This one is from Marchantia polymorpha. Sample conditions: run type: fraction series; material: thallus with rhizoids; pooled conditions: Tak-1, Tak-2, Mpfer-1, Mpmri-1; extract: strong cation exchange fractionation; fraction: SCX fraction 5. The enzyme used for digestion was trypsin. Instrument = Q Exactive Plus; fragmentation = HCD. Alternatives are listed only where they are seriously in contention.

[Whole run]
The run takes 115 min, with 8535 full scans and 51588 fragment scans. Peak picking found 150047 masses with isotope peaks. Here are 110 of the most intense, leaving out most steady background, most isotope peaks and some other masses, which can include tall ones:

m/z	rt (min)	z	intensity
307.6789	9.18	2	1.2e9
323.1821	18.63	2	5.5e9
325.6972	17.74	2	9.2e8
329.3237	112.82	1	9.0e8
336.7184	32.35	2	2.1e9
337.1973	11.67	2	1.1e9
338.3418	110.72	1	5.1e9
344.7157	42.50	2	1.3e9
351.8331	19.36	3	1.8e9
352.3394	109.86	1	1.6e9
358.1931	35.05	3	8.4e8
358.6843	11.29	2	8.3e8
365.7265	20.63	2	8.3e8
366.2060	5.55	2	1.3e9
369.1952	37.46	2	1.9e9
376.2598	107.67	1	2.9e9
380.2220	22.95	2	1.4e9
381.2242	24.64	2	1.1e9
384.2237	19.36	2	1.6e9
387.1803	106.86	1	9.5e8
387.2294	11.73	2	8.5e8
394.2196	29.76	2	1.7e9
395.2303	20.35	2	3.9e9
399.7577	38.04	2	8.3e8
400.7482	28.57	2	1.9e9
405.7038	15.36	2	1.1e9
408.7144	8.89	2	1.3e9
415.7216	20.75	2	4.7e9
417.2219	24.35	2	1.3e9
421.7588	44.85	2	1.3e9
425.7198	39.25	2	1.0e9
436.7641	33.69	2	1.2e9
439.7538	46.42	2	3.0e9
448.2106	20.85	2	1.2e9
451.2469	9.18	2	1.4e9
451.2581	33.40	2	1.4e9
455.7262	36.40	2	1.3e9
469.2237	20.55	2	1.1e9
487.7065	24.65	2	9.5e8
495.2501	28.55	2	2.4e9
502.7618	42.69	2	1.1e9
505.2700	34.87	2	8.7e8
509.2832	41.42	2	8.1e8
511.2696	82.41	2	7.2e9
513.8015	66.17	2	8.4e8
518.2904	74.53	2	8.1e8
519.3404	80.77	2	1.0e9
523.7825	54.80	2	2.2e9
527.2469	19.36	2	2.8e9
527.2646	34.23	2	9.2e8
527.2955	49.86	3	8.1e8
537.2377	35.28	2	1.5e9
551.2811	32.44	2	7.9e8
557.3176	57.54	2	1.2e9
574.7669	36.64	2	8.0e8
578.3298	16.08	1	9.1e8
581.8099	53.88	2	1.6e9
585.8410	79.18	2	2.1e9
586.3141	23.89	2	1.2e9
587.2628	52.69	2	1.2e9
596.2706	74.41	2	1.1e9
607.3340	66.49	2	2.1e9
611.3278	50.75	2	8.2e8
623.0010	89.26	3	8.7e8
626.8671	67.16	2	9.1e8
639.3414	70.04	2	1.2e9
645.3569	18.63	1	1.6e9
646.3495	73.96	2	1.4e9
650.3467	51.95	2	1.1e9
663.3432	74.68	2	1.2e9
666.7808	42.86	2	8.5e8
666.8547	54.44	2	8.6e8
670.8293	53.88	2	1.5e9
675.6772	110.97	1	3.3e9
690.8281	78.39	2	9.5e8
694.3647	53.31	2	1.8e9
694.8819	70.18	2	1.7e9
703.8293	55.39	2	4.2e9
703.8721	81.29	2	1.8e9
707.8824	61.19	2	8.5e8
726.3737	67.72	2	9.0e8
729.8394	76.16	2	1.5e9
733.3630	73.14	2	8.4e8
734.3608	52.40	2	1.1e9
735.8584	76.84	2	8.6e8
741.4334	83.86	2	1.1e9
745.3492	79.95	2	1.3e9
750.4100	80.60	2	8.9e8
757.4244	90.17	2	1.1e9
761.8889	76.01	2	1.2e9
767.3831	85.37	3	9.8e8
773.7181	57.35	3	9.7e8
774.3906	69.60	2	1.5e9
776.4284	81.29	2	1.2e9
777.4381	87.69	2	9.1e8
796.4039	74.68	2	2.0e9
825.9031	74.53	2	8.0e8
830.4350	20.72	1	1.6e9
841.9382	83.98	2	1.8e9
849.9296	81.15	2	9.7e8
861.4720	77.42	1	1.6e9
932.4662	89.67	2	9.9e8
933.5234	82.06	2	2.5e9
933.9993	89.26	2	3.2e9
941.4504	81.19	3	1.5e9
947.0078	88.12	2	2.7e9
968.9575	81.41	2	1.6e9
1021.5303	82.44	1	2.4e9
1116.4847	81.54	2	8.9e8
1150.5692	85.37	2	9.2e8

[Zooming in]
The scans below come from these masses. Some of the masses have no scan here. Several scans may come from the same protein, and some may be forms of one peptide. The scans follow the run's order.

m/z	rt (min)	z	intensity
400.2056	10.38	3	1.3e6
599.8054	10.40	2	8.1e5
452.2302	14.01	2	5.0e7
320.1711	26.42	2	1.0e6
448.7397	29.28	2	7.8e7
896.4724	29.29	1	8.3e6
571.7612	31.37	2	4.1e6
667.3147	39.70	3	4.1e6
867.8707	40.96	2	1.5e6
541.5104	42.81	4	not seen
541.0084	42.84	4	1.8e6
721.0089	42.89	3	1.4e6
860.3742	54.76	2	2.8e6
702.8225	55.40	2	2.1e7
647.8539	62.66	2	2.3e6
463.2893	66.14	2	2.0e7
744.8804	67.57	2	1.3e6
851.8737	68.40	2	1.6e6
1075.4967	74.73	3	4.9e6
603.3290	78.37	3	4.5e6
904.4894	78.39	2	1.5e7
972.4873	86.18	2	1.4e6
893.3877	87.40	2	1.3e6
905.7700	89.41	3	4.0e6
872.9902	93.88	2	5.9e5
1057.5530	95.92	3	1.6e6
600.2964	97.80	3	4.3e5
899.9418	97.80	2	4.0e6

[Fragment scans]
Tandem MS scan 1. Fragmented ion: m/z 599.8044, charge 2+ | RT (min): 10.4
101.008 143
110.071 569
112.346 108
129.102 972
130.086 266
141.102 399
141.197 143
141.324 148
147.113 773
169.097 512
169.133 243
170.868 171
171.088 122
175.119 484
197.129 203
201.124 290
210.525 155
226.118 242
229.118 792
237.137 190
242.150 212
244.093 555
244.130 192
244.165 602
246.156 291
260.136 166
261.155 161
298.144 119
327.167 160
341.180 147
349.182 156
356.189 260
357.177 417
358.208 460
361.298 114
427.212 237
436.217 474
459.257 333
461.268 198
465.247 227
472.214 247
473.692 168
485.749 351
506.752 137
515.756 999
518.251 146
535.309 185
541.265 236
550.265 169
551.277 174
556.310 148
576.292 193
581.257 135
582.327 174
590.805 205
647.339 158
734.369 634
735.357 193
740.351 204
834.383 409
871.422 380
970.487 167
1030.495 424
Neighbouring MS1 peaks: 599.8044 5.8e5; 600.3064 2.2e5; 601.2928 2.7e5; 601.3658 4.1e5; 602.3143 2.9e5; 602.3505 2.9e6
Leading candidate: VEVHSSTPTNK (99%)
Source protein: Elongator complex protein 1 (AXG93_909s1120, A0A176VFX7)
Annotated peaks: immonium H (110.071); y1-H2O+ (129.102); y1-NH3+ (130.086); y1+ (147.113); a2+ (201.124); b2+ (229.118); y2-NH3+ (244.130); y2+ (261.155); y8-H2O++ (427.212); y8++ (436.217); y4+ (459.257); b4+ (465.247); y9++ (485.749); y10-H2O++ (541.265); y10++ (550.265); precursor-H2O++ (590.805); y6+ (647.339); y7+ (734.369); b7+ (740.351); y8+ (871.422); y9+ (970.487)

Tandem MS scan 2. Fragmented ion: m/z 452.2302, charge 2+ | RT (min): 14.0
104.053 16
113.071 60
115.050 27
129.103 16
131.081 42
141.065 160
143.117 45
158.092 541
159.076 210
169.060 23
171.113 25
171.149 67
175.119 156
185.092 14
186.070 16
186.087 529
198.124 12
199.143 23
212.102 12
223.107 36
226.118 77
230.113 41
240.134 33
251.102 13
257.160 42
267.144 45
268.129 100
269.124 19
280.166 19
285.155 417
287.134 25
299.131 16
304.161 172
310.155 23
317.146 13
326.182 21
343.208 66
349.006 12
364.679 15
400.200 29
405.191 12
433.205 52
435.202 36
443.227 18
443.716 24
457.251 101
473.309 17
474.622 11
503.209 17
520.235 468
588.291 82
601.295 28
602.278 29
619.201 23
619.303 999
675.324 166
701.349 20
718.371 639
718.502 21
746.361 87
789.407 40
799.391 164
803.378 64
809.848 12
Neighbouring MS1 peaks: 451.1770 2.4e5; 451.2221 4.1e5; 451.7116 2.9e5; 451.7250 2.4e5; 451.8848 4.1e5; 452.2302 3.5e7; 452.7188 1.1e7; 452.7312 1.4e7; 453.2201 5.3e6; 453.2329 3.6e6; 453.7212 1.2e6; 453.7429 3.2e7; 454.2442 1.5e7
Leading candidate: NAVVSEER (99%)
Source protein: AAA+ ATPase domain-containing protein (AXG93_2528s1390, A0A176WQF9)
Annotated peaks: internal-AV-CO (143.117); a2+ (158.092); b2-NH3+ (169.060); internal-AV (171.113); internal-VV-CO (171.149); y1+ (175.119); b2+ (186.087); internal-VV (199.143); a3+ (257.160); b3-H2O+ (267.144); b3-NH3+ (268.129); b3+ (285.155); y2-NH3+ (287.134); y2+ (304.161); y5++ (310.155); y3+ (433.205); precursor-H2O++ (443.227); precursor-NH3++ (443.716); y4-NH3+ (503.209); y4+ (520.235); y5-H2O+ (601.295); y5-NH3+ (602.278); y5+ (619.303); y6-NH3+ (701.349); y6+ (718.371); y7+ (789.407)

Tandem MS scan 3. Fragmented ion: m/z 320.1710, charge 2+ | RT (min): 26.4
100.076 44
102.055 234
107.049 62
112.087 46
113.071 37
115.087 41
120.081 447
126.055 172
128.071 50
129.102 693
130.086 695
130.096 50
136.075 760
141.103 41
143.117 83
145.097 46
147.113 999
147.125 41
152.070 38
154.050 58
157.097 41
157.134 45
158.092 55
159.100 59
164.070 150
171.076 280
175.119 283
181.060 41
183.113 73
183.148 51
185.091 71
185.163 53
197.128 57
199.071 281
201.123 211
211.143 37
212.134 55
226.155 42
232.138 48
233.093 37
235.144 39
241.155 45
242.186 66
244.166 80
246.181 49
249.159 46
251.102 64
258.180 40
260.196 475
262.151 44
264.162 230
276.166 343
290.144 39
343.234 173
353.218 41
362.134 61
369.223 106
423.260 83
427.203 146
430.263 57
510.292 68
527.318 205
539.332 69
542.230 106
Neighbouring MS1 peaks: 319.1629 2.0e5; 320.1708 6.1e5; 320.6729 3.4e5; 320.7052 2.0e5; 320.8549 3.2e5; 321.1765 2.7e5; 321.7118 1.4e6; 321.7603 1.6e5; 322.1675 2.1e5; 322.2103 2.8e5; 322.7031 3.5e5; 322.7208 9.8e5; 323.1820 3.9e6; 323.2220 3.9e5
Leading candidate: unidentified

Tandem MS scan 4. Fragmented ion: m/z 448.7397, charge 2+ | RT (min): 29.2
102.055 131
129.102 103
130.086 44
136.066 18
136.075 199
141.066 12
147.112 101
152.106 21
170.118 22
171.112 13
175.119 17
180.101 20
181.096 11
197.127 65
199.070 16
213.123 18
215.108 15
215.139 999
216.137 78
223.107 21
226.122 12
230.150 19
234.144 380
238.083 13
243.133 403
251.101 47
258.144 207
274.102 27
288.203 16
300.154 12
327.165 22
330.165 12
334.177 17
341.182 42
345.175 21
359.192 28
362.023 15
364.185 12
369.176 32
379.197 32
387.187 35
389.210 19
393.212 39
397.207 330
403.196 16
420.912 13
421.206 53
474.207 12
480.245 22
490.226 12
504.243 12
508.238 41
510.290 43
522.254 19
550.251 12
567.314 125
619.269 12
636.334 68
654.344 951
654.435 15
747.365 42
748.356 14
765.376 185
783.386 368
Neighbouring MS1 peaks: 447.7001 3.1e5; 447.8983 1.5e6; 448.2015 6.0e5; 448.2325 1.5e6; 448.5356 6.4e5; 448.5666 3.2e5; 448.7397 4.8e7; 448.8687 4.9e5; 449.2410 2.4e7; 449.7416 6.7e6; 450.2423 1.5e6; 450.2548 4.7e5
Leading candidate: LESGLYSK (99%)
Source protein: AAA+ ATPase domain-containing protein (AXG93_2528s1390, A0A176WQF9)
Annotated peaks: immonium E (102.055); y1-H2O+ (129.102); y1-NH3+ (130.086); immonium Y (136.075); y1+ (147.112); internal-GL (171.112); a2+ (215.139); internal-YS-CO (223.107); y2+ (234.144); b2+ (243.133); internal-YS (251.101); internal-SGL (258.144); internal-ESG (274.102); b3+ (330.165); internal-GLY (334.177); a4+ (359.192); internal-LYS (364.185); b4-H2O+ (369.176); y3-H2O+ (379.197); b4+ (387.187); y3+ (397.207); internal-SGLY (421.206); y4+ (510.290); y5+ (567.314); y6-H2O+ (636.334); y6+ (654.344); y7-H2O+ (765.376); y7+ (783.386)

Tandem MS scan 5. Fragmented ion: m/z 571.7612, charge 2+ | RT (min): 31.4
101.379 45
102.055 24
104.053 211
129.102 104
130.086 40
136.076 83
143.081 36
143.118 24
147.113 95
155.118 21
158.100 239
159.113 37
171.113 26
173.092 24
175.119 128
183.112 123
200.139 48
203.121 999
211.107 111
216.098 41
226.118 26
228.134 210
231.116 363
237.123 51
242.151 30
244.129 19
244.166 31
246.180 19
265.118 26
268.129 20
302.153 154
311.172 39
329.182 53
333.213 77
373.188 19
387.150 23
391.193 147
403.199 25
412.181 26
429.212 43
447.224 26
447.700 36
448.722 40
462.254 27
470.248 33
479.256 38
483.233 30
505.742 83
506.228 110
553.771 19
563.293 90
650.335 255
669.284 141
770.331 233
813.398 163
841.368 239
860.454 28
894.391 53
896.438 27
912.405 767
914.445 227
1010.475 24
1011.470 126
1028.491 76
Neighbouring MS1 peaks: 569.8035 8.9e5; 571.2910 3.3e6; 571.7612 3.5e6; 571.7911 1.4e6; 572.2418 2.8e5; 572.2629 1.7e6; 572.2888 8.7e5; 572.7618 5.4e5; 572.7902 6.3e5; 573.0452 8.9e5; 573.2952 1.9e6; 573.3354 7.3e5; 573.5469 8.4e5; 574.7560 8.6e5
Leading candidate: MVAATYDSER (99%)
Source protein: Elongator complex protein 1 (AXG93_909s1120, A0A176VFX7)
Annotated peaks: immonium E (102.055); immonium M (104.053); immonium Y (136.076); internal-AA (143.081); internal-VA-CO (143.118); internal-VA (171.113); internal-AT (173.092); y1+ (175.119); a2+ (203.121); internal-AAT-H2O (226.118); b2+ (231.116); internal-TY-CO (237.123); internal-VAA (242.151); internal-AAT (244.129); internal-TY (265.118); b3+ (302.153); b4+ (373.188); y3+ (391.193); y7-H2O++ (412.181); y8-H2O++ (447.700); y5+ (669.284); y6+ (770.331); y7+ (841.368); y8-H2O+ (894.391); y8+ (912.405); y9+ (1011.470)

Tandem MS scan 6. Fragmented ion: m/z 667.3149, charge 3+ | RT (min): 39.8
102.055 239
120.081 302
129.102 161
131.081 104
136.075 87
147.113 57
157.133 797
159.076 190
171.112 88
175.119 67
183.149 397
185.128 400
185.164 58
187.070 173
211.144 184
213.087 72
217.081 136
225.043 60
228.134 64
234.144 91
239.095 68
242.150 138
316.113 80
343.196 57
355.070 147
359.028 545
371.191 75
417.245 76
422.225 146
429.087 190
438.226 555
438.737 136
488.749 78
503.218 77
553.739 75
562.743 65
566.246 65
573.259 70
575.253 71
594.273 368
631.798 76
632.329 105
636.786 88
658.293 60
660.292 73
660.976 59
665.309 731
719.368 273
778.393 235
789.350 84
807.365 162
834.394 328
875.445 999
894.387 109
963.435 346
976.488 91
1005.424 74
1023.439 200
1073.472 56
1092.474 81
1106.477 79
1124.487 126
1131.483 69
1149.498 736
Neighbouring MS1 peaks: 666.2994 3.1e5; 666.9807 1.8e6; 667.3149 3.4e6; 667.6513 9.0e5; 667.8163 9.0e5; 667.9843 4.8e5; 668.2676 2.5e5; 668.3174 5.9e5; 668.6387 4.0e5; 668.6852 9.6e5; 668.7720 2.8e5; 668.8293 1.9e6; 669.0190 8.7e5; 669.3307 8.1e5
Leading candidate: ASGGKGDSFSETPIAGDSTSK as its M+1 isotope (99%)
Source protein: Elongator complex protein 1 (AXG93_909s1120, A0A176VFX7)
Annotated peaks: immonium E (102.055); immonium F (120.081); y1-H2O+ (129.102); a2+ (131.081); y1+ (147.113); internal-IA-CO (157.133); b2+ (159.076); internal-PI-CO (183.149); internal-IA (185.128); internal-PI (211.144); internal-SE (217.081); y2+ (234.144); internal-IAG (242.150); y4+ (422.225); y9++ (438.226); y10++ (488.749); b11-H2O++ (503.218); b12-H2O++ (553.739); b12++ (562.743); b7+ (573.259); y6+ (594.273); b8+ (660.292); precursor-H2O+++ (660.976); y7+ (665.309); y8+ (778.393); b17++ (789.350); b9+ (807.365); y9+ (875.445); b10+ (894.387); y10+ (976.488); b11-H2O+ (1005.424); b11+ (1023.439); b12-H2O+ (1106.477); b12+ (1124.487)

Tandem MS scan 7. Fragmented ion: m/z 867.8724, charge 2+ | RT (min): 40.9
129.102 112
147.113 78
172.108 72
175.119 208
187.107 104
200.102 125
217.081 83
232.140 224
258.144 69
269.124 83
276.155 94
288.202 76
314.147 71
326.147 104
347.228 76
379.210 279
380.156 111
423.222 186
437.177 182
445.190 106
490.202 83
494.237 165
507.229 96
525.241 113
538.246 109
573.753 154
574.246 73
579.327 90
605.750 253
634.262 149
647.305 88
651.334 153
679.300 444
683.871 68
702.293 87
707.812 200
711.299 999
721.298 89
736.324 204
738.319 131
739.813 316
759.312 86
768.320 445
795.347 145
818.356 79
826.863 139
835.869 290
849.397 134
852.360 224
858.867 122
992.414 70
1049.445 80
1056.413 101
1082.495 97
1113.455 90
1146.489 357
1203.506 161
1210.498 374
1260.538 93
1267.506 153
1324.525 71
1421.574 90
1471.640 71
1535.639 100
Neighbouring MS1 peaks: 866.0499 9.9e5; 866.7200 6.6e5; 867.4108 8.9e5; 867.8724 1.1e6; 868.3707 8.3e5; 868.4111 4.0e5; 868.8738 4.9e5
Leading candidate: AQGGPGGPGGM[Oxidation]GGPM[Oxidation]DFGR (99%)
Source protein: a variant or close relative of AAA+ ATPase domain-containing protein (AXG93_2528s1390, A0A176WQF9)
Annotated peaks: a2+ (172.108); y1+ (175.119); b2+ (200.102); y2+ (232.140); internal-GGPG (269.124); b4+ (314.147); y3+ (379.210); y4+ (494.237); b7-H2O+ (507.229); b7+ (525.241); y12-CH4SO++ (573.753); y12++ (605.750); y13++ (634.262); y15-CH4SO++ (679.300); y15-H2O++ (702.293); y16-CH4SO++ (707.812); y15++ (711.299); y6-NH3+ (721.298); b10+ (736.324); y6+ (738.319); y16++ (739.813); y17-H2O++ (759.312); y17++ (768.320); y7+ (795.347); precursor-CH4SO++ (835.869); y8+ (852.360); precursor-H2O++ (858.867); y11-CH4SO+ (1049.445); y10+ (1056.413); y11+ (1113.455); y12+ (1210.498); y14-CH4SO+ (1260.538); y13+ (1267.506); y14+ (1324.525); y15+ (1421.574); y17-CH4SO+ (1471.640); y17+ (1535.639)

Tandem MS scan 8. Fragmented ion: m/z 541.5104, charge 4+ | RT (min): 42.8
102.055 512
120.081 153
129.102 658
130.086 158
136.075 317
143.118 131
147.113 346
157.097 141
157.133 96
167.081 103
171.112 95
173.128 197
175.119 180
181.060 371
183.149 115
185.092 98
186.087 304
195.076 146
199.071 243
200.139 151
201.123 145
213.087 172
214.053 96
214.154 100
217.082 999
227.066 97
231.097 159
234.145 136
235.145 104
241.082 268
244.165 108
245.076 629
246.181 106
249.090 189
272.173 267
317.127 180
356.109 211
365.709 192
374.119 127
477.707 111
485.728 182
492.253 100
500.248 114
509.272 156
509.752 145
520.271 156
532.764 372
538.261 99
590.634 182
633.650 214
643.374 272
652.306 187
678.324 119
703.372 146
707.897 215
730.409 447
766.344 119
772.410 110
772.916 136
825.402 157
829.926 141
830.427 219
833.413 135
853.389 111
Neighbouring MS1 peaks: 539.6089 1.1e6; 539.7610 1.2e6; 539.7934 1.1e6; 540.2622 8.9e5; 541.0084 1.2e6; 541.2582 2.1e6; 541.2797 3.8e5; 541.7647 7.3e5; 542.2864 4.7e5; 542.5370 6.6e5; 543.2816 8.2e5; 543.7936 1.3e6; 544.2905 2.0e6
Leading candidate: DEEEDEEAEVKKPLTGGASK as its M+2 isotope (99%)
Source protein: Uncharacterized protein (AXG93_812s1200, A0A176VZJ0)
Annotated peaks: immonium E (102.055); y1-H2O+ (129.102); y1-NH3+ (130.086); y1+ (147.113); internal-GGA (186.087); a2+ (217.082); b2-H2O+ (227.066); y2+ (234.145); b2+ (245.076); b3-H2O+ (356.109); y8++ (365.709); b3+ (374.119); y6+ (520.271); y13++ (643.374); y14++ (707.897); y8+ (730.409); y16++ (829.926); y16++ isotope (830.427)

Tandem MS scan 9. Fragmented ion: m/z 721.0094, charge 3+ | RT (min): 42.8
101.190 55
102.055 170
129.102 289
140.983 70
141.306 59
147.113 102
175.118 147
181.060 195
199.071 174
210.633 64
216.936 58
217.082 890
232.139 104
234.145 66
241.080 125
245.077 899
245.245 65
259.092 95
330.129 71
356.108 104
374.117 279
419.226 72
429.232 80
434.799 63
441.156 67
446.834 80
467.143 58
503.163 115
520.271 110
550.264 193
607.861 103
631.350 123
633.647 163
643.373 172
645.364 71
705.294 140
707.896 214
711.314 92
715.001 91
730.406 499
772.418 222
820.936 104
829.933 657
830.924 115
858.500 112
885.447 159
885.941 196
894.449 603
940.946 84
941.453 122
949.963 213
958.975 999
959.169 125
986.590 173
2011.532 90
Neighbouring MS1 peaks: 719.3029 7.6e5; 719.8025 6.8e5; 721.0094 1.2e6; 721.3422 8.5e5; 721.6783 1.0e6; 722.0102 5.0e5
Leading candidate: DEEEDEEAEVKKPLTGGASK (99%)
Source protein: Uncharacterized protein (AXG93_812s1200, A0A176VZJ0)
Annotated peaks: immonium E (102.055); y1-H2O+ (129.102); y1+ (147.113); a2+ (217.082); y2+ (234.145); internal-EE-H2O (241.080); b2+ (245.077); internal-EE (259.092); internal-EEA (330.129); b3-H2O+ (356.108); b3+ (374.117); y5+ (419.226); b4+ (503.163); y6+ (520.271); y12++ (607.861); y13++ (643.373); y14++ (707.896); precursor-H2O+++ (715.001); y8+ (730.406); y15++ (772.418); y16-H2O++ (820.936); y16++ (829.933); y9+ (858.500); y17-H2O++ (885.447); y17-NH3++ (885.941); y17++ (894.449); y18-H2O++ (949.963); y18++ (958.975); y10+ (986.590)

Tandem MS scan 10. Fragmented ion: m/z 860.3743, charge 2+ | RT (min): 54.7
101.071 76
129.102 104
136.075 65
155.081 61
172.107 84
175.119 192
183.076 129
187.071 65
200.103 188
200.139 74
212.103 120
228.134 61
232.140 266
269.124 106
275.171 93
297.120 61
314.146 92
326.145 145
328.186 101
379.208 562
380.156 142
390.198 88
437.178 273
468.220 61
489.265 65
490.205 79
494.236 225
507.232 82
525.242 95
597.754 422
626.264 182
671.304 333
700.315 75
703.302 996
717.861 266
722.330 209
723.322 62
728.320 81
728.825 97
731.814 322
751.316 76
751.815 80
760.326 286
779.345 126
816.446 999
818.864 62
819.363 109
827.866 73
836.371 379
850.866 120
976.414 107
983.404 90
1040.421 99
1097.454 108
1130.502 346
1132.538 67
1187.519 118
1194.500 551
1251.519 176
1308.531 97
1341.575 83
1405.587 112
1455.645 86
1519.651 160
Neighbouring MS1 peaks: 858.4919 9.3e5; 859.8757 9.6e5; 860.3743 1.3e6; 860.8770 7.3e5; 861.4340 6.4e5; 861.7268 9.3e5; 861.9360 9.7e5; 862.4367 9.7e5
Leading candidate: AQGGPGGPGGM[Oxidation]GGPMDFGR as its M+1 isotope (99%)
Source protein: a variant or close relative of AAA+ ATPase domain-containing protein (AXG93_2528s1390, A0A176WQF9)
Annotated peaks: immonium Q (101.071); internal-GP (155.081); a2+ (172.107); y1+ (175.119); b2-NH3+ (183.076); b2+ (200.103); internal-GGP (212.103); y2+ (232.140); internal-GGPG (269.124); b4-NH3+ (297.120); b4+ (314.146); y3+ (379.208); b6+ (468.220); y4+ (494.236); b7-H2O+ (507.232); b7+ (525.242); y12++ (597.754); y13++ (626.264); y15-CH4SO++ (671.304); y15++ (703.302); y6+ (722.330); y17-CH4SO++ (728.320); y17-CH4SO++ isotope (728.825); y16++ (731.814); y17-H2O++ (751.316); y17-NH3++ (751.815); y17++ (760.326); y7+ (779.345); y8+ (836.371); precursor-H2O++ (850.866); y9+ (983.404); y10+ (1040.421); y11+ (1097.454); y12-CH4SO+ (1130.502); y13-CH4SO+ (1187.519); y12+ (1194.500); y13+ (1251.519); y14+ (1308.531); y15+ (1405.587); y17-CH4SO+ (1455.645); y17+ (1519.651)

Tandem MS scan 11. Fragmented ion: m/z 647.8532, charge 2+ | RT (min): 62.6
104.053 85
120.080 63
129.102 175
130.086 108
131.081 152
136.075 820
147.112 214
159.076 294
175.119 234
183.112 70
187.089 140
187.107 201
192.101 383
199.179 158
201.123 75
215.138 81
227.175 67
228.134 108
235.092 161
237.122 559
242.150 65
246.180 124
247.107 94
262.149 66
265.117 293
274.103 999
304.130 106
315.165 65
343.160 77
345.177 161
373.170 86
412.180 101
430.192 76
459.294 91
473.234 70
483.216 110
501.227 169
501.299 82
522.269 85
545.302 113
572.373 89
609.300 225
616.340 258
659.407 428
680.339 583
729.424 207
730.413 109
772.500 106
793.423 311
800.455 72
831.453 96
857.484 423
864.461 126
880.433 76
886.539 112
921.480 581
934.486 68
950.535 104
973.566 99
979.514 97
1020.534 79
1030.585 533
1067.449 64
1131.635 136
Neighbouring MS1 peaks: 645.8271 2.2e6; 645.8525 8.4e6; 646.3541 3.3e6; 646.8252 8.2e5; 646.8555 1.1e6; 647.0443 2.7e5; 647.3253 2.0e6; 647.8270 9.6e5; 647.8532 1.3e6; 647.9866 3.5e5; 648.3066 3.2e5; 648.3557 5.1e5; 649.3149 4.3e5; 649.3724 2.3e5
Leading candidate: YTGSNISLNVVK (99%)
Source protein: Elongator complex protein 1 (AXG93_909s1120, A0A176VFX7)
Annotated peaks: y1-H2O+ (129.102); y1-NH3+ (130.086); immonium Y (136.075); y1+ (147.112); a2+ (237.122); y2+ (246.180); b2-H2O+ (247.107); b2+ (265.117); b3-H2O+ (304.130); internal-SNI (315.165); y4+ (459.294); y5+ (572.373); y6+ (659.407); y7+ (772.500); y8+ (886.539); y9+ (973.566); y10+ (1030.585); y11+ (1131.635)
Probable second peptide in the scan: SADVGAIASLM[Oxidation]SR (2+, m/z 647.33): b2+ (159.076); y1+ (175.119); y2+ (262.149); b3+ (274.103); b4+ (373.170); b5+ (430.192); b6+ (501.227); y4+ (522.269); y5+ (609.300); y6+ (680.339); y7+ (793.423); y8+ (864.461); y9+ (921.480)

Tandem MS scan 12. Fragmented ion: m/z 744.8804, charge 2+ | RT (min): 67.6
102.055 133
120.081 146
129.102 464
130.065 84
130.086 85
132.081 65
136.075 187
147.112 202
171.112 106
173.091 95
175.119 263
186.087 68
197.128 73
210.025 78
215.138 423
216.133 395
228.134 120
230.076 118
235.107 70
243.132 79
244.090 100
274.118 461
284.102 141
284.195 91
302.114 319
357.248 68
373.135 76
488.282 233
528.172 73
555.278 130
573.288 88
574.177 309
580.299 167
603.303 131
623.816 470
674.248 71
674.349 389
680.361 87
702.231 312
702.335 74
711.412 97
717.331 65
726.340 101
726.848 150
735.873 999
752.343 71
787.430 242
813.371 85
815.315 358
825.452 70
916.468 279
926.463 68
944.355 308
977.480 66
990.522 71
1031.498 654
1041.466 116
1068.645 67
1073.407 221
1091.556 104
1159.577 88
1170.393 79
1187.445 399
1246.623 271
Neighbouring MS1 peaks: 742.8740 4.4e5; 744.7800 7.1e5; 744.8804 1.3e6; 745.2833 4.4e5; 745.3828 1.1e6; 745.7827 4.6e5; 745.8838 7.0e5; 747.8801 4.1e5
Leading candidate: EISKDEIADALER (99%)
Source protein: AAA+ ATPase domain-containing protein (AXG93_2528s1390, A0A176WQF9)
Annotated peaks: a1+ (102.055); y1+ (175.119); a2+ (215.138); internal-SK (216.133); b2+ (243.132); y4+ (488.282); b5-H2O+ (555.278); b5+ (573.288); y10++ (580.299); y5+ (603.303); y11++ (623.816); y6+ (674.349); y12++ (680.361); b6+ (702.335); precursor-H2O++ (735.873); y7+ (787.430); y8+ (916.468); y9+ (1031.498); y10+ (1159.577); y11+ (1246.623)

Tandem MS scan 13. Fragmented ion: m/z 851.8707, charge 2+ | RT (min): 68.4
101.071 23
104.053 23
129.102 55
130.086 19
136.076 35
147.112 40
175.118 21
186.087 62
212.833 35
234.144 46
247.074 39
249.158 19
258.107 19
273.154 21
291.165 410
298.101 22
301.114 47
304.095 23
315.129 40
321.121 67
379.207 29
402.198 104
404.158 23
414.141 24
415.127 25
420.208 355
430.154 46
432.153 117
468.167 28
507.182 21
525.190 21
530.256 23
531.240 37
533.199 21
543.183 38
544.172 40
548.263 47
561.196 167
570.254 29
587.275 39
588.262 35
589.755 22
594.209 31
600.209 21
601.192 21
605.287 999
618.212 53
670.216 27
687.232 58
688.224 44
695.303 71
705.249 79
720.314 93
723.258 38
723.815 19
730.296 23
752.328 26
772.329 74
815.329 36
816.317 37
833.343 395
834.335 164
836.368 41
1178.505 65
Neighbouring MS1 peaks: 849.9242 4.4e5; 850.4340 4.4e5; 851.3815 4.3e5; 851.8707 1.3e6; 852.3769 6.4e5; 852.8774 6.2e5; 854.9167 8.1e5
Compared with scan 7, the neutral mass is about 32.00 Da lighter. The peaks in common include that scan's y1+ and y3+. Moved by the same mass, divided by the ion's charge: that scan's y12+ to 1178.505, y12++ to 589.755, y15++ to 695.303, y16++ to 723.815, y17++ to 752.328.
Leading candidate: AQGGPGGPGGMGGPMDFGR (90%)
Source protein: a variant or close relative of AAA+ ATPase domain-containing protein (AXG93_2528s1390, A0A176WQF9)
Annotated peaks: immonium Q (101.071); immonium M (104.053); y1+ (175.118); y3+ (379.207); y12++ (589.755); y15++ (695.303); y16++ (723.815); y17++ (752.328); y8+ (836.368); y12+ (1178.505)

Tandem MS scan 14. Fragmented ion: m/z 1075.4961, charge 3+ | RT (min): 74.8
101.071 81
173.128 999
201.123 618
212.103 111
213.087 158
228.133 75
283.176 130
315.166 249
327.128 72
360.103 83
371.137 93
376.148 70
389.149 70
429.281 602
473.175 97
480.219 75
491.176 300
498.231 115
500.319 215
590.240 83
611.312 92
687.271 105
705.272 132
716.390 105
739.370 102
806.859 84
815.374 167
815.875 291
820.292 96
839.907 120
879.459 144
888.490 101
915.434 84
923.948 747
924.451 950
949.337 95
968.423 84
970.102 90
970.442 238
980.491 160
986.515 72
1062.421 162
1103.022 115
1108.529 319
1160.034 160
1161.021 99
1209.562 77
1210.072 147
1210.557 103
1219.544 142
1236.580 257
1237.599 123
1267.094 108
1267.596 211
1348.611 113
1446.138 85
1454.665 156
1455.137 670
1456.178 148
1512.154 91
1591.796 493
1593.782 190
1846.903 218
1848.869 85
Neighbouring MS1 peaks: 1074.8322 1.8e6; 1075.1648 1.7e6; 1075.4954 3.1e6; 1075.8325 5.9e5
Leading candidate: SLNPDYDVDDELPAGGSQIQGGDYSEAPGKK as its M+2 isotope (99%)
Source protein: Uncharacterized protein (AXG93_812s1200, A0A176VZJ0)
Annotated peaks: immonium Q (101.071); a2+ (173.128); b2+ (201.123); internal-NP (212.103); internal-PD (213.087); internal-LN (228.133); internal-PGK (283.176); b3+ (315.166); internal-NPD (327.128); internal-DDE (360.103); internal-PDY (376.148); y4+ (429.281); internal-PDYD (491.176); internal-PAGGSQ (498.231); y5+ (500.319); internal-PDYDVD (705.272); y7+ (716.390); y14++ (739.370); y17++ (839.907); y8+ (879.459); y19-NH3++ (915.434); y19++ (923.948); y19++ isotope (924.451); y28+++ (970.102); y28+++ isotope (970.442); y20++ (980.491); y11+ (1108.529); y23++ (1160.034); y24++ (1209.562); y24++ isotope (1210.072); y12-NH3+ (1219.544); y12+ (1236.580); y25++ (1267.094); y25++ isotope (1267.596); y26++ (1348.611); y28-NH3++ (1446.138); y28++ (1454.665); y19+ (1846.903)

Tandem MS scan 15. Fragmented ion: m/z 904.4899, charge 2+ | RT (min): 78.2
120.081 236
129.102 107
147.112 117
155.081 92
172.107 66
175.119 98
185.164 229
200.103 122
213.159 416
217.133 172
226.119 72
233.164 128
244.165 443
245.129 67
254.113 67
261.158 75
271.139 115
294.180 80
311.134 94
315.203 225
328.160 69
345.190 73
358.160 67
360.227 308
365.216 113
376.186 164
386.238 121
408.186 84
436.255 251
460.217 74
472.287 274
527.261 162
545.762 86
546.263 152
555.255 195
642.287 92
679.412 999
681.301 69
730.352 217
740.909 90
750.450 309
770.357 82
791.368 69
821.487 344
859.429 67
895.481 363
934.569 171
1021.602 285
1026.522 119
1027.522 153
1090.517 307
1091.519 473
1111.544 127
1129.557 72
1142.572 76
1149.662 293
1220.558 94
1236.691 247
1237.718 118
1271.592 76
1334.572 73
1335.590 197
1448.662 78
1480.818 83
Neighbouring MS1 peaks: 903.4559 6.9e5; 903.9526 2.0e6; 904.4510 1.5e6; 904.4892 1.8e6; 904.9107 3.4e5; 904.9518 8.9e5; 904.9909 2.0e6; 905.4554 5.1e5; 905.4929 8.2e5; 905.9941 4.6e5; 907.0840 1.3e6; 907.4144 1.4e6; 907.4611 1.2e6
Leading candidate: QAAGPFSGASLAAPPVAAPK (99%)
Source protein: AAA+ ATPase domain-containing protein (AXG93_2528s1390, A0A176WQF9)
Annotated peaks: immonium F (120.081); y1-H2O+ (129.102); y1+ (147.112); internal-GP (155.081); a2+ (172.107); b2+ (200.103); internal-PF-CO (217.133); internal-AGP (226.119); y2+ (244.165); internal-PF (245.129); b3-NH3+ (254.113); b3+ (271.139); internal-PPV (294.180); b4-NH3+ (311.134); y3+ (315.203); b4+ (328.160); internal-APPV (365.216); y4+ (386.238); b5-NH3+ (408.186); internal-PPVAA (436.255); internal-PFSGA (460.217); b6-NH3+ (555.255); b7-NH3+ (642.287); y7+ (679.412); y16++ (740.909); y8+ (750.450); y9+ (821.487); precursor-H2O++ (895.481); y10+ (934.569); y11+ (1021.602); b13-H2O+ (1111.544); b13+ (1129.557); y13+ (1149.662); y14+ (1236.691); y16+ (1480.818)
Probable second peptide in the scan: IVFLDEPTTGM[Oxidation]DPVTR (2+, m/z 903.95): y1+ (175.119); b2+ (213.159); b3+ (360.227); y4+ (472.287); y7+ (791.368); y10+ (1090.517)

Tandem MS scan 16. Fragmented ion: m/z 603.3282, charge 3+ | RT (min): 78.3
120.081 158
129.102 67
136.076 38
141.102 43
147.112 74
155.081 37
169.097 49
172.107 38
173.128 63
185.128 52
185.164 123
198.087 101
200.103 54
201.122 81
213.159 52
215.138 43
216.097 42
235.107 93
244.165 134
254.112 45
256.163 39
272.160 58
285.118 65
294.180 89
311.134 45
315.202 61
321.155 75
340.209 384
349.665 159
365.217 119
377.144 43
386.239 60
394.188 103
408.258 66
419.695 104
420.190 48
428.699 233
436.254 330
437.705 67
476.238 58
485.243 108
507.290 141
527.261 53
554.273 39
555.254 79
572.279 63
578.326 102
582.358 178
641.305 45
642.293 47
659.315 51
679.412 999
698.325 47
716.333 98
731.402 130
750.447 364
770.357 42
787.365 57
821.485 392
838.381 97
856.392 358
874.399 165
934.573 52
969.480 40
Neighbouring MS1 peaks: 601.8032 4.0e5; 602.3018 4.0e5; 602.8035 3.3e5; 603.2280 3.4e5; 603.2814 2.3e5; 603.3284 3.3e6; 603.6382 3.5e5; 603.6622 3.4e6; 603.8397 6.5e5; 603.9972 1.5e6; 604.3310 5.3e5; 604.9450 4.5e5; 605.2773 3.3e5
Same neutral mass as scan 15, in a different charge state and at about the same time. Recurring here: scan 15's y1+, y2+, y3+, y4+, y7+, y8+, y9+ and y10+.
Leading candidate: QAAGPFSGASLAAPPVAAPK (99%)
Source protein: AAA+ ATPase domain-containing protein (AXG93_2528s1390, A0A176WQF9)
Annotated peaks: immonium F (120.081); y1-H2O+ (129.102); internal-AP-CO (141.102); y1+ (147.112); internal-GP (155.081); internal-AP (169.097); a2+ (172.107); internal-SL-CO (173.128); internal-LA (185.128); internal-SGA-H2O (198.087); b2+ (200.103); internal-SL (201.122); internal-SGA (216.097); internal-FS (235.107); y2+ (244.165); b3-NH3+ (254.112); internal-LAA (256.163); internal-ASL (272.160); internal-PPV (294.180); b4-NH3+ (311.134); y3+ (315.202); y7++ (340.209); internal-APPV (365.217); y4+ (386.239); internal-PPVAA (436.254); b6-H2O+ (554.273); b6-NH3+ (555.254); b6+ (572.279); y6+ (582.358); b7-H2O+ (641.305); b7+ (659.315); y7+ (679.412); b8-H2O+ (698.325); b8+ (716.333); y8+ (750.447); b9+ (787.365); y9+ (821.485); b10-H2O+ (856.392); b10+ (874.399); y10+ (934.573); b11-H2O+ (969.480)

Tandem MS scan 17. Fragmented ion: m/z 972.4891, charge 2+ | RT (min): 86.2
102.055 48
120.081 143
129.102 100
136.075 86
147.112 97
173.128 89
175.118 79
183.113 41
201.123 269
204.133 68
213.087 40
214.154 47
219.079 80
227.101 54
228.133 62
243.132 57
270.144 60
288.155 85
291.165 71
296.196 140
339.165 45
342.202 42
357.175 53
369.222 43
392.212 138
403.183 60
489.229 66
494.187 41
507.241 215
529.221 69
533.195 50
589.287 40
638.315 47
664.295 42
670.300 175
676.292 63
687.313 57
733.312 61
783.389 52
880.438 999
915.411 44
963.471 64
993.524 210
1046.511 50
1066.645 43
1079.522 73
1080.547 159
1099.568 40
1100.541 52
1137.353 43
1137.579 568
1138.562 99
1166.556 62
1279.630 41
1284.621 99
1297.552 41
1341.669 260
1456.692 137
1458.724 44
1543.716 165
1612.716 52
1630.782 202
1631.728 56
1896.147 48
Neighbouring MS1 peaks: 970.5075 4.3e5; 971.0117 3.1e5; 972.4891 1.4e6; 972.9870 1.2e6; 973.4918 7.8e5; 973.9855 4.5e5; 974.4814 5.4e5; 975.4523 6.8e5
Leading candidate: ISISSDGFGSLPLYDTSGK (90%)
Source protein: dihydropyrimidinase (AXG93_1298s1050, A0A176W1I9)
Annotated peaks: immonium F (120.081); y1-H2O+ (129.102); immonium Y (136.075); y1+ (147.112); a2+ (173.128); b2-H2O+ (183.113); b2+ (201.123); y2+ (204.133); internal-SIS-H2O (270.144); internal-SIS (288.155); y3+ (291.165); b3-H2O+ (296.196); y4+ (392.212); internal-ISSD (403.183); y5-H2O+ (489.229); y5+ (507.241); y6+ (670.300); y7+ (783.389); y8+ (880.438); precursor-H2O++ (963.471); y9+ (993.524); b11-H2O+ (1046.511); y10+ (1080.547); y11+ (1137.579); y13+ (1341.669); y14+ (1456.692); y15+ (1543.716); y16+ (1630.782)

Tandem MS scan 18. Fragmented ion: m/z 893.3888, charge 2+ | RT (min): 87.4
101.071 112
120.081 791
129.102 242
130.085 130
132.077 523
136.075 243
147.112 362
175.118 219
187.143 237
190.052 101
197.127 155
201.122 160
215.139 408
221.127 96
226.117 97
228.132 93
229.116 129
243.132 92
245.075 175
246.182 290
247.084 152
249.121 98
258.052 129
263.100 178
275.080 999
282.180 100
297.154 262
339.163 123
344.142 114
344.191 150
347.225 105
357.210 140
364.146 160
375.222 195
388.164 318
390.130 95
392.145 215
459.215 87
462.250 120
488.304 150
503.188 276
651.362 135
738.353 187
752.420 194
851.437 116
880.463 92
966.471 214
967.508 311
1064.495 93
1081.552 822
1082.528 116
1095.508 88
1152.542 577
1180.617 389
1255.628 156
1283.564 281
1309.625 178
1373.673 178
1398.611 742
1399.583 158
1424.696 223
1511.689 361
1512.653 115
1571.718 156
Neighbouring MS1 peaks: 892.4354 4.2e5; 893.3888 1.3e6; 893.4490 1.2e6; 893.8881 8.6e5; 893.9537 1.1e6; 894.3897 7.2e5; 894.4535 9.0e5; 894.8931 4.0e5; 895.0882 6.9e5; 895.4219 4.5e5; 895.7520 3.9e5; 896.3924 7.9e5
Leading candidate: NC[Carbamidomethyl]IDMGEDLFEDSLK (99%)
Source protein: Elongator complex protein 1 (AXG93_909s1120, A0A176VFX7)
Annotated peaks: immonium F (120.081); y1-H2O+ (129.102); y1-NH3+ (130.085); y1+ (147.112); internal-SL (201.122); internal-ID (229.116); internal-ED (245.075); a2+ (247.084); b2-NH3+ (258.052); b2+ (275.080); y3+ (347.225); b3+ (388.164); internal-FED (392.145); y4+ (462.250); b4+ (503.188); y6+ (738.353); y7+ (851.437); y8+ (966.471); y9+ (1095.508); y10+ (1152.542); y11+ (1283.564); y12+ (1398.611); y13+ (1511.689)
Probable second peptide in the scan: LTFDEVNSQTYLEVK (2+, m/z 893.45): b2+ (215.139); y2+ (246.182); y3+ (375.222); y4+ (488.304); y5+ (651.362); y8+ (967.508); y9+ (1081.552); y10+ (1180.617)

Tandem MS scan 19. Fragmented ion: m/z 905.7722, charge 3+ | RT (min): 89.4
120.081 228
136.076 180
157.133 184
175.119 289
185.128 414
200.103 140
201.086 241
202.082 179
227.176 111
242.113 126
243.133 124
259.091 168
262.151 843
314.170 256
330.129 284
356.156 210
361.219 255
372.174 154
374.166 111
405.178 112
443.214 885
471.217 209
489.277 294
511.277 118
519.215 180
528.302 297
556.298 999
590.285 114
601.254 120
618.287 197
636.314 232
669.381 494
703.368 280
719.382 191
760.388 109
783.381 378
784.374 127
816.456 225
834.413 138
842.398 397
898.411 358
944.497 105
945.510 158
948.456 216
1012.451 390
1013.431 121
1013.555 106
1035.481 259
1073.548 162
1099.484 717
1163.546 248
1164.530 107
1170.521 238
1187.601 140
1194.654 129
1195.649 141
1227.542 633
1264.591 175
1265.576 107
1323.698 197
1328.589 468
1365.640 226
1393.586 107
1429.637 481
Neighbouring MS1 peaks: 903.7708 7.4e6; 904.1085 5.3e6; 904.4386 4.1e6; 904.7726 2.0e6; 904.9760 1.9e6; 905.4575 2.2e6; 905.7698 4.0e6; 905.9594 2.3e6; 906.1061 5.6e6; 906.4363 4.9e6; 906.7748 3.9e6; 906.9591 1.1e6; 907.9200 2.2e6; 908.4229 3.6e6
Leading candidate: IAEELIFGAENVTTGASNDFM[Oxidation]QVSR (99%)
Source protein: AAA+ ATPase domain-containing protein (AXG93_2528s1390, A0A176WQF9)
Annotated peaks: immonium F (120.081); a2+ (157.133); y1+ (175.119); b2+ (185.128); internal-AE (201.086); internal-SN (202.082); internal-LI (227.176); internal-EL (243.133); internal-EE (259.091); y2+ (262.151); b3+ (314.170); internal-AEE (330.129); y3+ (361.219); internal-EEL (372.174); internal-FGAE (405.178); b4+ (443.214); y4+ (489.277); a5+ (528.302); b5+ (556.298); y5+ (636.314); b6+ (669.381); y6-CH4SO+ (719.382); y6+ (783.381); b7+ (816.456); y7-CH4SO+ (834.413); y7+ (898.411); y8-CH4SO+ (948.456); y8+ (1012.451); y9-CH4SO+ (1035.481); b10+ (1073.548); y9+ (1099.484); y11-CH4SO+ (1163.546); y10+ (1170.521); b11+ (1187.601); y11+ (1227.542); y12-CH4SO+ (1264.591); y12+ (1328.589); y13-CH4SO+ (1365.640); y13+ (1429.637)

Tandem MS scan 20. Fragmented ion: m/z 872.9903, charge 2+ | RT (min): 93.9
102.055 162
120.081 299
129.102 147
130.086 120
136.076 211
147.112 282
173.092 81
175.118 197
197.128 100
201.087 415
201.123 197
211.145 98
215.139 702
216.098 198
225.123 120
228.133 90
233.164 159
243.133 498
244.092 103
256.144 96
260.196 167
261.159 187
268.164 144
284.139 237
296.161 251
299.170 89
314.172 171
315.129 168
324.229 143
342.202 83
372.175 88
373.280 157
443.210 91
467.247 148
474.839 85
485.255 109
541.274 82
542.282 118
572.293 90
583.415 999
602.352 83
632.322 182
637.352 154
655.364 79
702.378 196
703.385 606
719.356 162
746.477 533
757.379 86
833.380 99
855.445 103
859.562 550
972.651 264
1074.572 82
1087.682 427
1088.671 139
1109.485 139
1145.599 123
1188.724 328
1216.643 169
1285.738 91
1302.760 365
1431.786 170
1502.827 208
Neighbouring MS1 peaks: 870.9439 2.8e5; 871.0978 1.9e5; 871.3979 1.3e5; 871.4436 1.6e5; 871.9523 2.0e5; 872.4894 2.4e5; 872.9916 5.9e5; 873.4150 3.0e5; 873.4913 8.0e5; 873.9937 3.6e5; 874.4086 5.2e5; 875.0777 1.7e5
Leading candidate: ELAENTDILYPLLLK (99%)
Source protein: Uncharacterized protein (AXG93_2090s1110, A0A176WB07)
Annotated peaks: a1+ (102.055); y1-H2O+ (129.102); y1-NH3+ (130.086); immonium Y (136.076); y1+ (147.112); internal-AE-CO (173.092); internal-AE (201.087); internal-PL (211.145); a2+ (215.139); internal-NT (216.098); b2-H2O+ (225.123); b2+ (243.133); internal-EN (244.092); y2+ (260.196); b3-H2O+ (296.161); b3+ (314.172); internal-AEN (315.129); internal-PLL (324.229); internal-DIL (342.202); y3+ (373.280); b4+ (443.210); y5+ (583.415); y6+ (746.477); y7+ (859.562); y8+ (972.651); y9+ (1087.682); y10+ (1188.724); y11-NH3+ (1285.738); y11+ (1302.760); y12+ (1431.786); y13+ (1502.827)

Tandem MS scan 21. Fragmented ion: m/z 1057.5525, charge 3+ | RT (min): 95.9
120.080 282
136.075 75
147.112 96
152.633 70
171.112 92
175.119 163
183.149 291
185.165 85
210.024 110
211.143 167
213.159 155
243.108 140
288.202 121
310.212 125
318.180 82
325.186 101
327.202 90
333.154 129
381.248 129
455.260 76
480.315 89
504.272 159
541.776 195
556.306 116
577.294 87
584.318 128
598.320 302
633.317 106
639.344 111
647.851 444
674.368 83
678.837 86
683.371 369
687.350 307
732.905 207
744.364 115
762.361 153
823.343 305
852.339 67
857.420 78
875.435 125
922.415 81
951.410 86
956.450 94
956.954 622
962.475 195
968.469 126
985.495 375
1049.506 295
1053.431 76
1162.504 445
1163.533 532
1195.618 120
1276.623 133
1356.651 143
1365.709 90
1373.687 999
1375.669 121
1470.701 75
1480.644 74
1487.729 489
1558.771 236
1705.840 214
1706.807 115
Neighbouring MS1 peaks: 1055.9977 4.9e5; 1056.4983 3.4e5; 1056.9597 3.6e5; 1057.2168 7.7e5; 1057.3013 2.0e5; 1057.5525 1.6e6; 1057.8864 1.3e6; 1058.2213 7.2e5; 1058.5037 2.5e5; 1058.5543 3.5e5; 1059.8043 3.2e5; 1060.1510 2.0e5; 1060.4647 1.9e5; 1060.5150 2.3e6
Leading candidate: LVNQTTAEQPIVAVFANPLNSSLEESEIR as its M+1 isotope (99%)
Source protein: Elongator complex protein 1 (AXG93_909s1120, A0A176VFX7)
Annotated peaks: immonium F (120.080); internal-VA (171.112); y1+ (175.119); internal-PI-CO (183.149); a2+ (185.165); internal-PI (211.143); b2+ (213.159); internal-NQ (243.108); y2+ (288.202); internal-PIV (310.212); internal-AVF (318.180); internal-NPL (325.186); b3+ (327.202); internal-FAN (333.154); internal-PIVA (381.248); b4+ (455.260); internal-PIVAV (480.315); y4+ (504.272); b5+ (556.306); y5+ (633.317); b6-H2O+ (639.344); y12-NH3++ (678.837); y12++ (687.350); y13++ (744.364); y6+ (762.361); b8+ (857.420); y7+ (875.435); y8+ (962.475); b9-NH3+ (968.469); b9+ (985.495); y9+ (1049.506); y10+ (1163.533); b11+ (1195.618); y11+ (1276.623); y12-NH3+ (1356.651); y12+ (1373.687); y13-NH3+ (1470.701); y13+ (1487.729); y14+ (1558.771); y15+ (1705.840)

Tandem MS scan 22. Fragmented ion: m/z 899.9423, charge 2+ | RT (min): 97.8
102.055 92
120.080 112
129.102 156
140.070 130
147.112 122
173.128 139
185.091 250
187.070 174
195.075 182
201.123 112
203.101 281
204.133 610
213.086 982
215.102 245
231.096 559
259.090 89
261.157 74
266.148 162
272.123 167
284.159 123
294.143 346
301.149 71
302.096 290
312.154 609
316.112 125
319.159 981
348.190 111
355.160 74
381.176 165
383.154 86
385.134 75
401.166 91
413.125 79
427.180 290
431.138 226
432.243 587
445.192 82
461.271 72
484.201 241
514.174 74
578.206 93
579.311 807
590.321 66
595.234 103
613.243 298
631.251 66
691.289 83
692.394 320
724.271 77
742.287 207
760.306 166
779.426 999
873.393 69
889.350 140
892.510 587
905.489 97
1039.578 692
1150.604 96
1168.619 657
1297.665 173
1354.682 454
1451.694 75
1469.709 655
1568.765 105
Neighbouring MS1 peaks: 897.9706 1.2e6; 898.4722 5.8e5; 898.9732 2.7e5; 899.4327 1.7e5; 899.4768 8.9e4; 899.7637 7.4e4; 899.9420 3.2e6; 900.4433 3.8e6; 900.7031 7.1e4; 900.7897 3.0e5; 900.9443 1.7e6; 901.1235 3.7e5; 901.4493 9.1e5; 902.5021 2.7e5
Leading candidate: ETVDGEEFLSLFIDGK (99%)
Source protein: AAA+ ATPase domain-containing protein (AXG93_2528s1390, A0A176WQF9)
Annotated peaks: a1+ (102.055); immonium F (120.080); y1-H2O+ (129.102); y1+ (147.112); internal-TV-CO (173.128); internal-GE (187.070); internal-TV (201.123); a2+ (203.101); y2+ (204.133); b2-H2O+ (213.086); internal-VD (215.102); b2+ (231.096); internal-EE (259.090); internal-FL (261.157); internal-VDG (272.123); y3-H2O+ (301.149); internal-DGE (302.096); b3-H2O+ (312.154); internal-GEE (316.112); y3+ (319.159); internal-FLS (348.190); internal-VDGE (401.166); b4-H2O+ (427.180); internal-DGEE (431.138); y4+ (432.243); b4+ (445.192); internal-FLSL (461.271); b5-H2O+ (484.201); y5+ (579.311); b6-H2O+ (613.243); b6+ (631.251); y6+ (692.394); b7-H2O+ (742.287); y7+ (779.426); b8-H2O+ (889.350); y8+ (892.510); y9+ (1039.578); y10-H2O+ (1150.604); y10+ (1168.619); y11+ (1297.665); y12+ (1354.682); y13-H2O+ (1451.694); y13+ (1469.709); y14+ (1568.765)

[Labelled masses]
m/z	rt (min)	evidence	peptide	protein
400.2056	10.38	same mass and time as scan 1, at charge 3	VEVHSSTPTNK	Elongator complex protein 1 (A0A176VFX7)
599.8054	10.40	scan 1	VEVHSSTPTNK	Elongator complex protein 1 (A0A176VFX7)
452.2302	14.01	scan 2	NAVVSEER	AAA+ ATPase domain-containing protein (A0A176WQF9)
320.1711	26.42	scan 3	unassigned	-
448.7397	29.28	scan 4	LESGLYSK	AAA+ ATPase domain-containing protein (A0A176WQF9)
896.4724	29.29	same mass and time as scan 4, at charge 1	LESGLYSK	AAA+ ATPase domain-containing protein (A0A176WQF9)
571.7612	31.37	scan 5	MVAATYDSER	Elongator complex protein 1 (A0A176VFX7)
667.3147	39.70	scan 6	ASGGKGDSFSETPIAGDSTSK as its M+1 isotope	Elongator complex protein 1 (A0A176VFX7)
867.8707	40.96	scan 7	AQGGPGGPGGM[Oxidation]GGPM[Oxidation]DFGR	a variant or close relative of AAA+ ATPase domain-containing protein (A0A176WQF9)
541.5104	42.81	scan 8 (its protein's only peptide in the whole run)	DEEEDEEAEVKKPLTGGASK as its M+2 isotope	Uncharacterized protein (A0A176VZJ0) (rests on one peptide)
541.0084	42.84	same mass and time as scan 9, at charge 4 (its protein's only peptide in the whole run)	DEEEDEEAEVKKPLTGGASK	Uncharacterized protein (A0A176VZJ0) (rests on one peptide)
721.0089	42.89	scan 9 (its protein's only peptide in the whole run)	DEEEDEEAEVKKPLTGGASK	Uncharacterized protein (A0A176VZJ0) (rests on one peptide)
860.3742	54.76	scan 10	AQGGPGGPGGM[Oxidation]GGPMDFGR as its M+1 isotope	a variant or close relative of AAA+ ATPase domain-containing protein (A0A176WQF9)
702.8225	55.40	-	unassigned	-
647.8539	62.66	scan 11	YTGSNISLNVVK	Elongator complex protein 1 (A0A176VFX7)
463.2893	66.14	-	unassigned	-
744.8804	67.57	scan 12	EISKDEIADALER	AAA+ ATPase domain-containing protein (A0A176WQF9)
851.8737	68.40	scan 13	AQGGPGGPGGMGGPMDFGR	a variant or close relative of AAA+ ATPase domain-containing protein (A0A176WQF9)
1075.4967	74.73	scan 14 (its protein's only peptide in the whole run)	SLNPDYDVDDELPAGGSQIQGGDYSEAPGKK as its M+2 isotope	Uncharacterized protein (A0A176VZJ0) (rests on one peptide)
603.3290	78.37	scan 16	QAAGPFSGASLAAPPVAAPK	AAA+ ATPase domain-containing protein (A0A176WQF9)
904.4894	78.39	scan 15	QAAGPFSGASLAAPPVAAPK	AAA+ ATPase domain-containing protein (A0A176WQF9)
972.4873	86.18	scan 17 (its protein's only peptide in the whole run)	ISISSDGFGSLPLYDTSGK	dihydropyrimidinase (A0A176W1I9) (rests on one peptide)
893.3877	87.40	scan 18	NC[Carbamidomethyl]IDMGEDLFEDSLK	Elongator complex protein 1 (A0A176VFX7)
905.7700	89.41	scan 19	IAEELIFGAENVTTGASNDFM[Oxidation]QVSR	AAA+ ATPase domain-containing protein (A0A176WQF9)
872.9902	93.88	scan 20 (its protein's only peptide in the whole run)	ELAENTDILYPLLLK	Uncharacterized protein (A0A176WB07) (rests on one peptide)
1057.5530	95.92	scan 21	LVNQTTAEQPIVAVFANPLNSSLEESEIR as its M+1 isotope	Elongator complex protein 1 (A0A176VFX7)
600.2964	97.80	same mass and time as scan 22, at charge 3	ETVDGEEFLSLFIDGK	AAA+ ATPase domain-containing protein (A0A176WQF9)
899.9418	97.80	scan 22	ETVDGEEFLSLFIDGK	AAA+ ATPase domain-containing protein (A0A176WQF9)

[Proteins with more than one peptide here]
- Scans 1, 5, 6, 11, 18 and 21: 6 peptides of Elongator complex protein 1 (AXG93_909s1120, A0A176VFX7). These scans cover residues 25-34, 531-559, 586-597, 841-872 and 1017-1031 of its 1577 residues.
- Scans 2, 4, 7, 10, 12, 13, 15, 16, 19 and 22: 7 peptides of AAA+ ATPase domain-containing protein (AXG93_2528s1390, A0A176WQF9) or of its close relatives.
- Scans 8, 9 and 14: 2 peptides of Uncharacterized protein (AXG93_812s1200, A0A176VZJ0). These scans cover residues 223-273 of its 279 residues.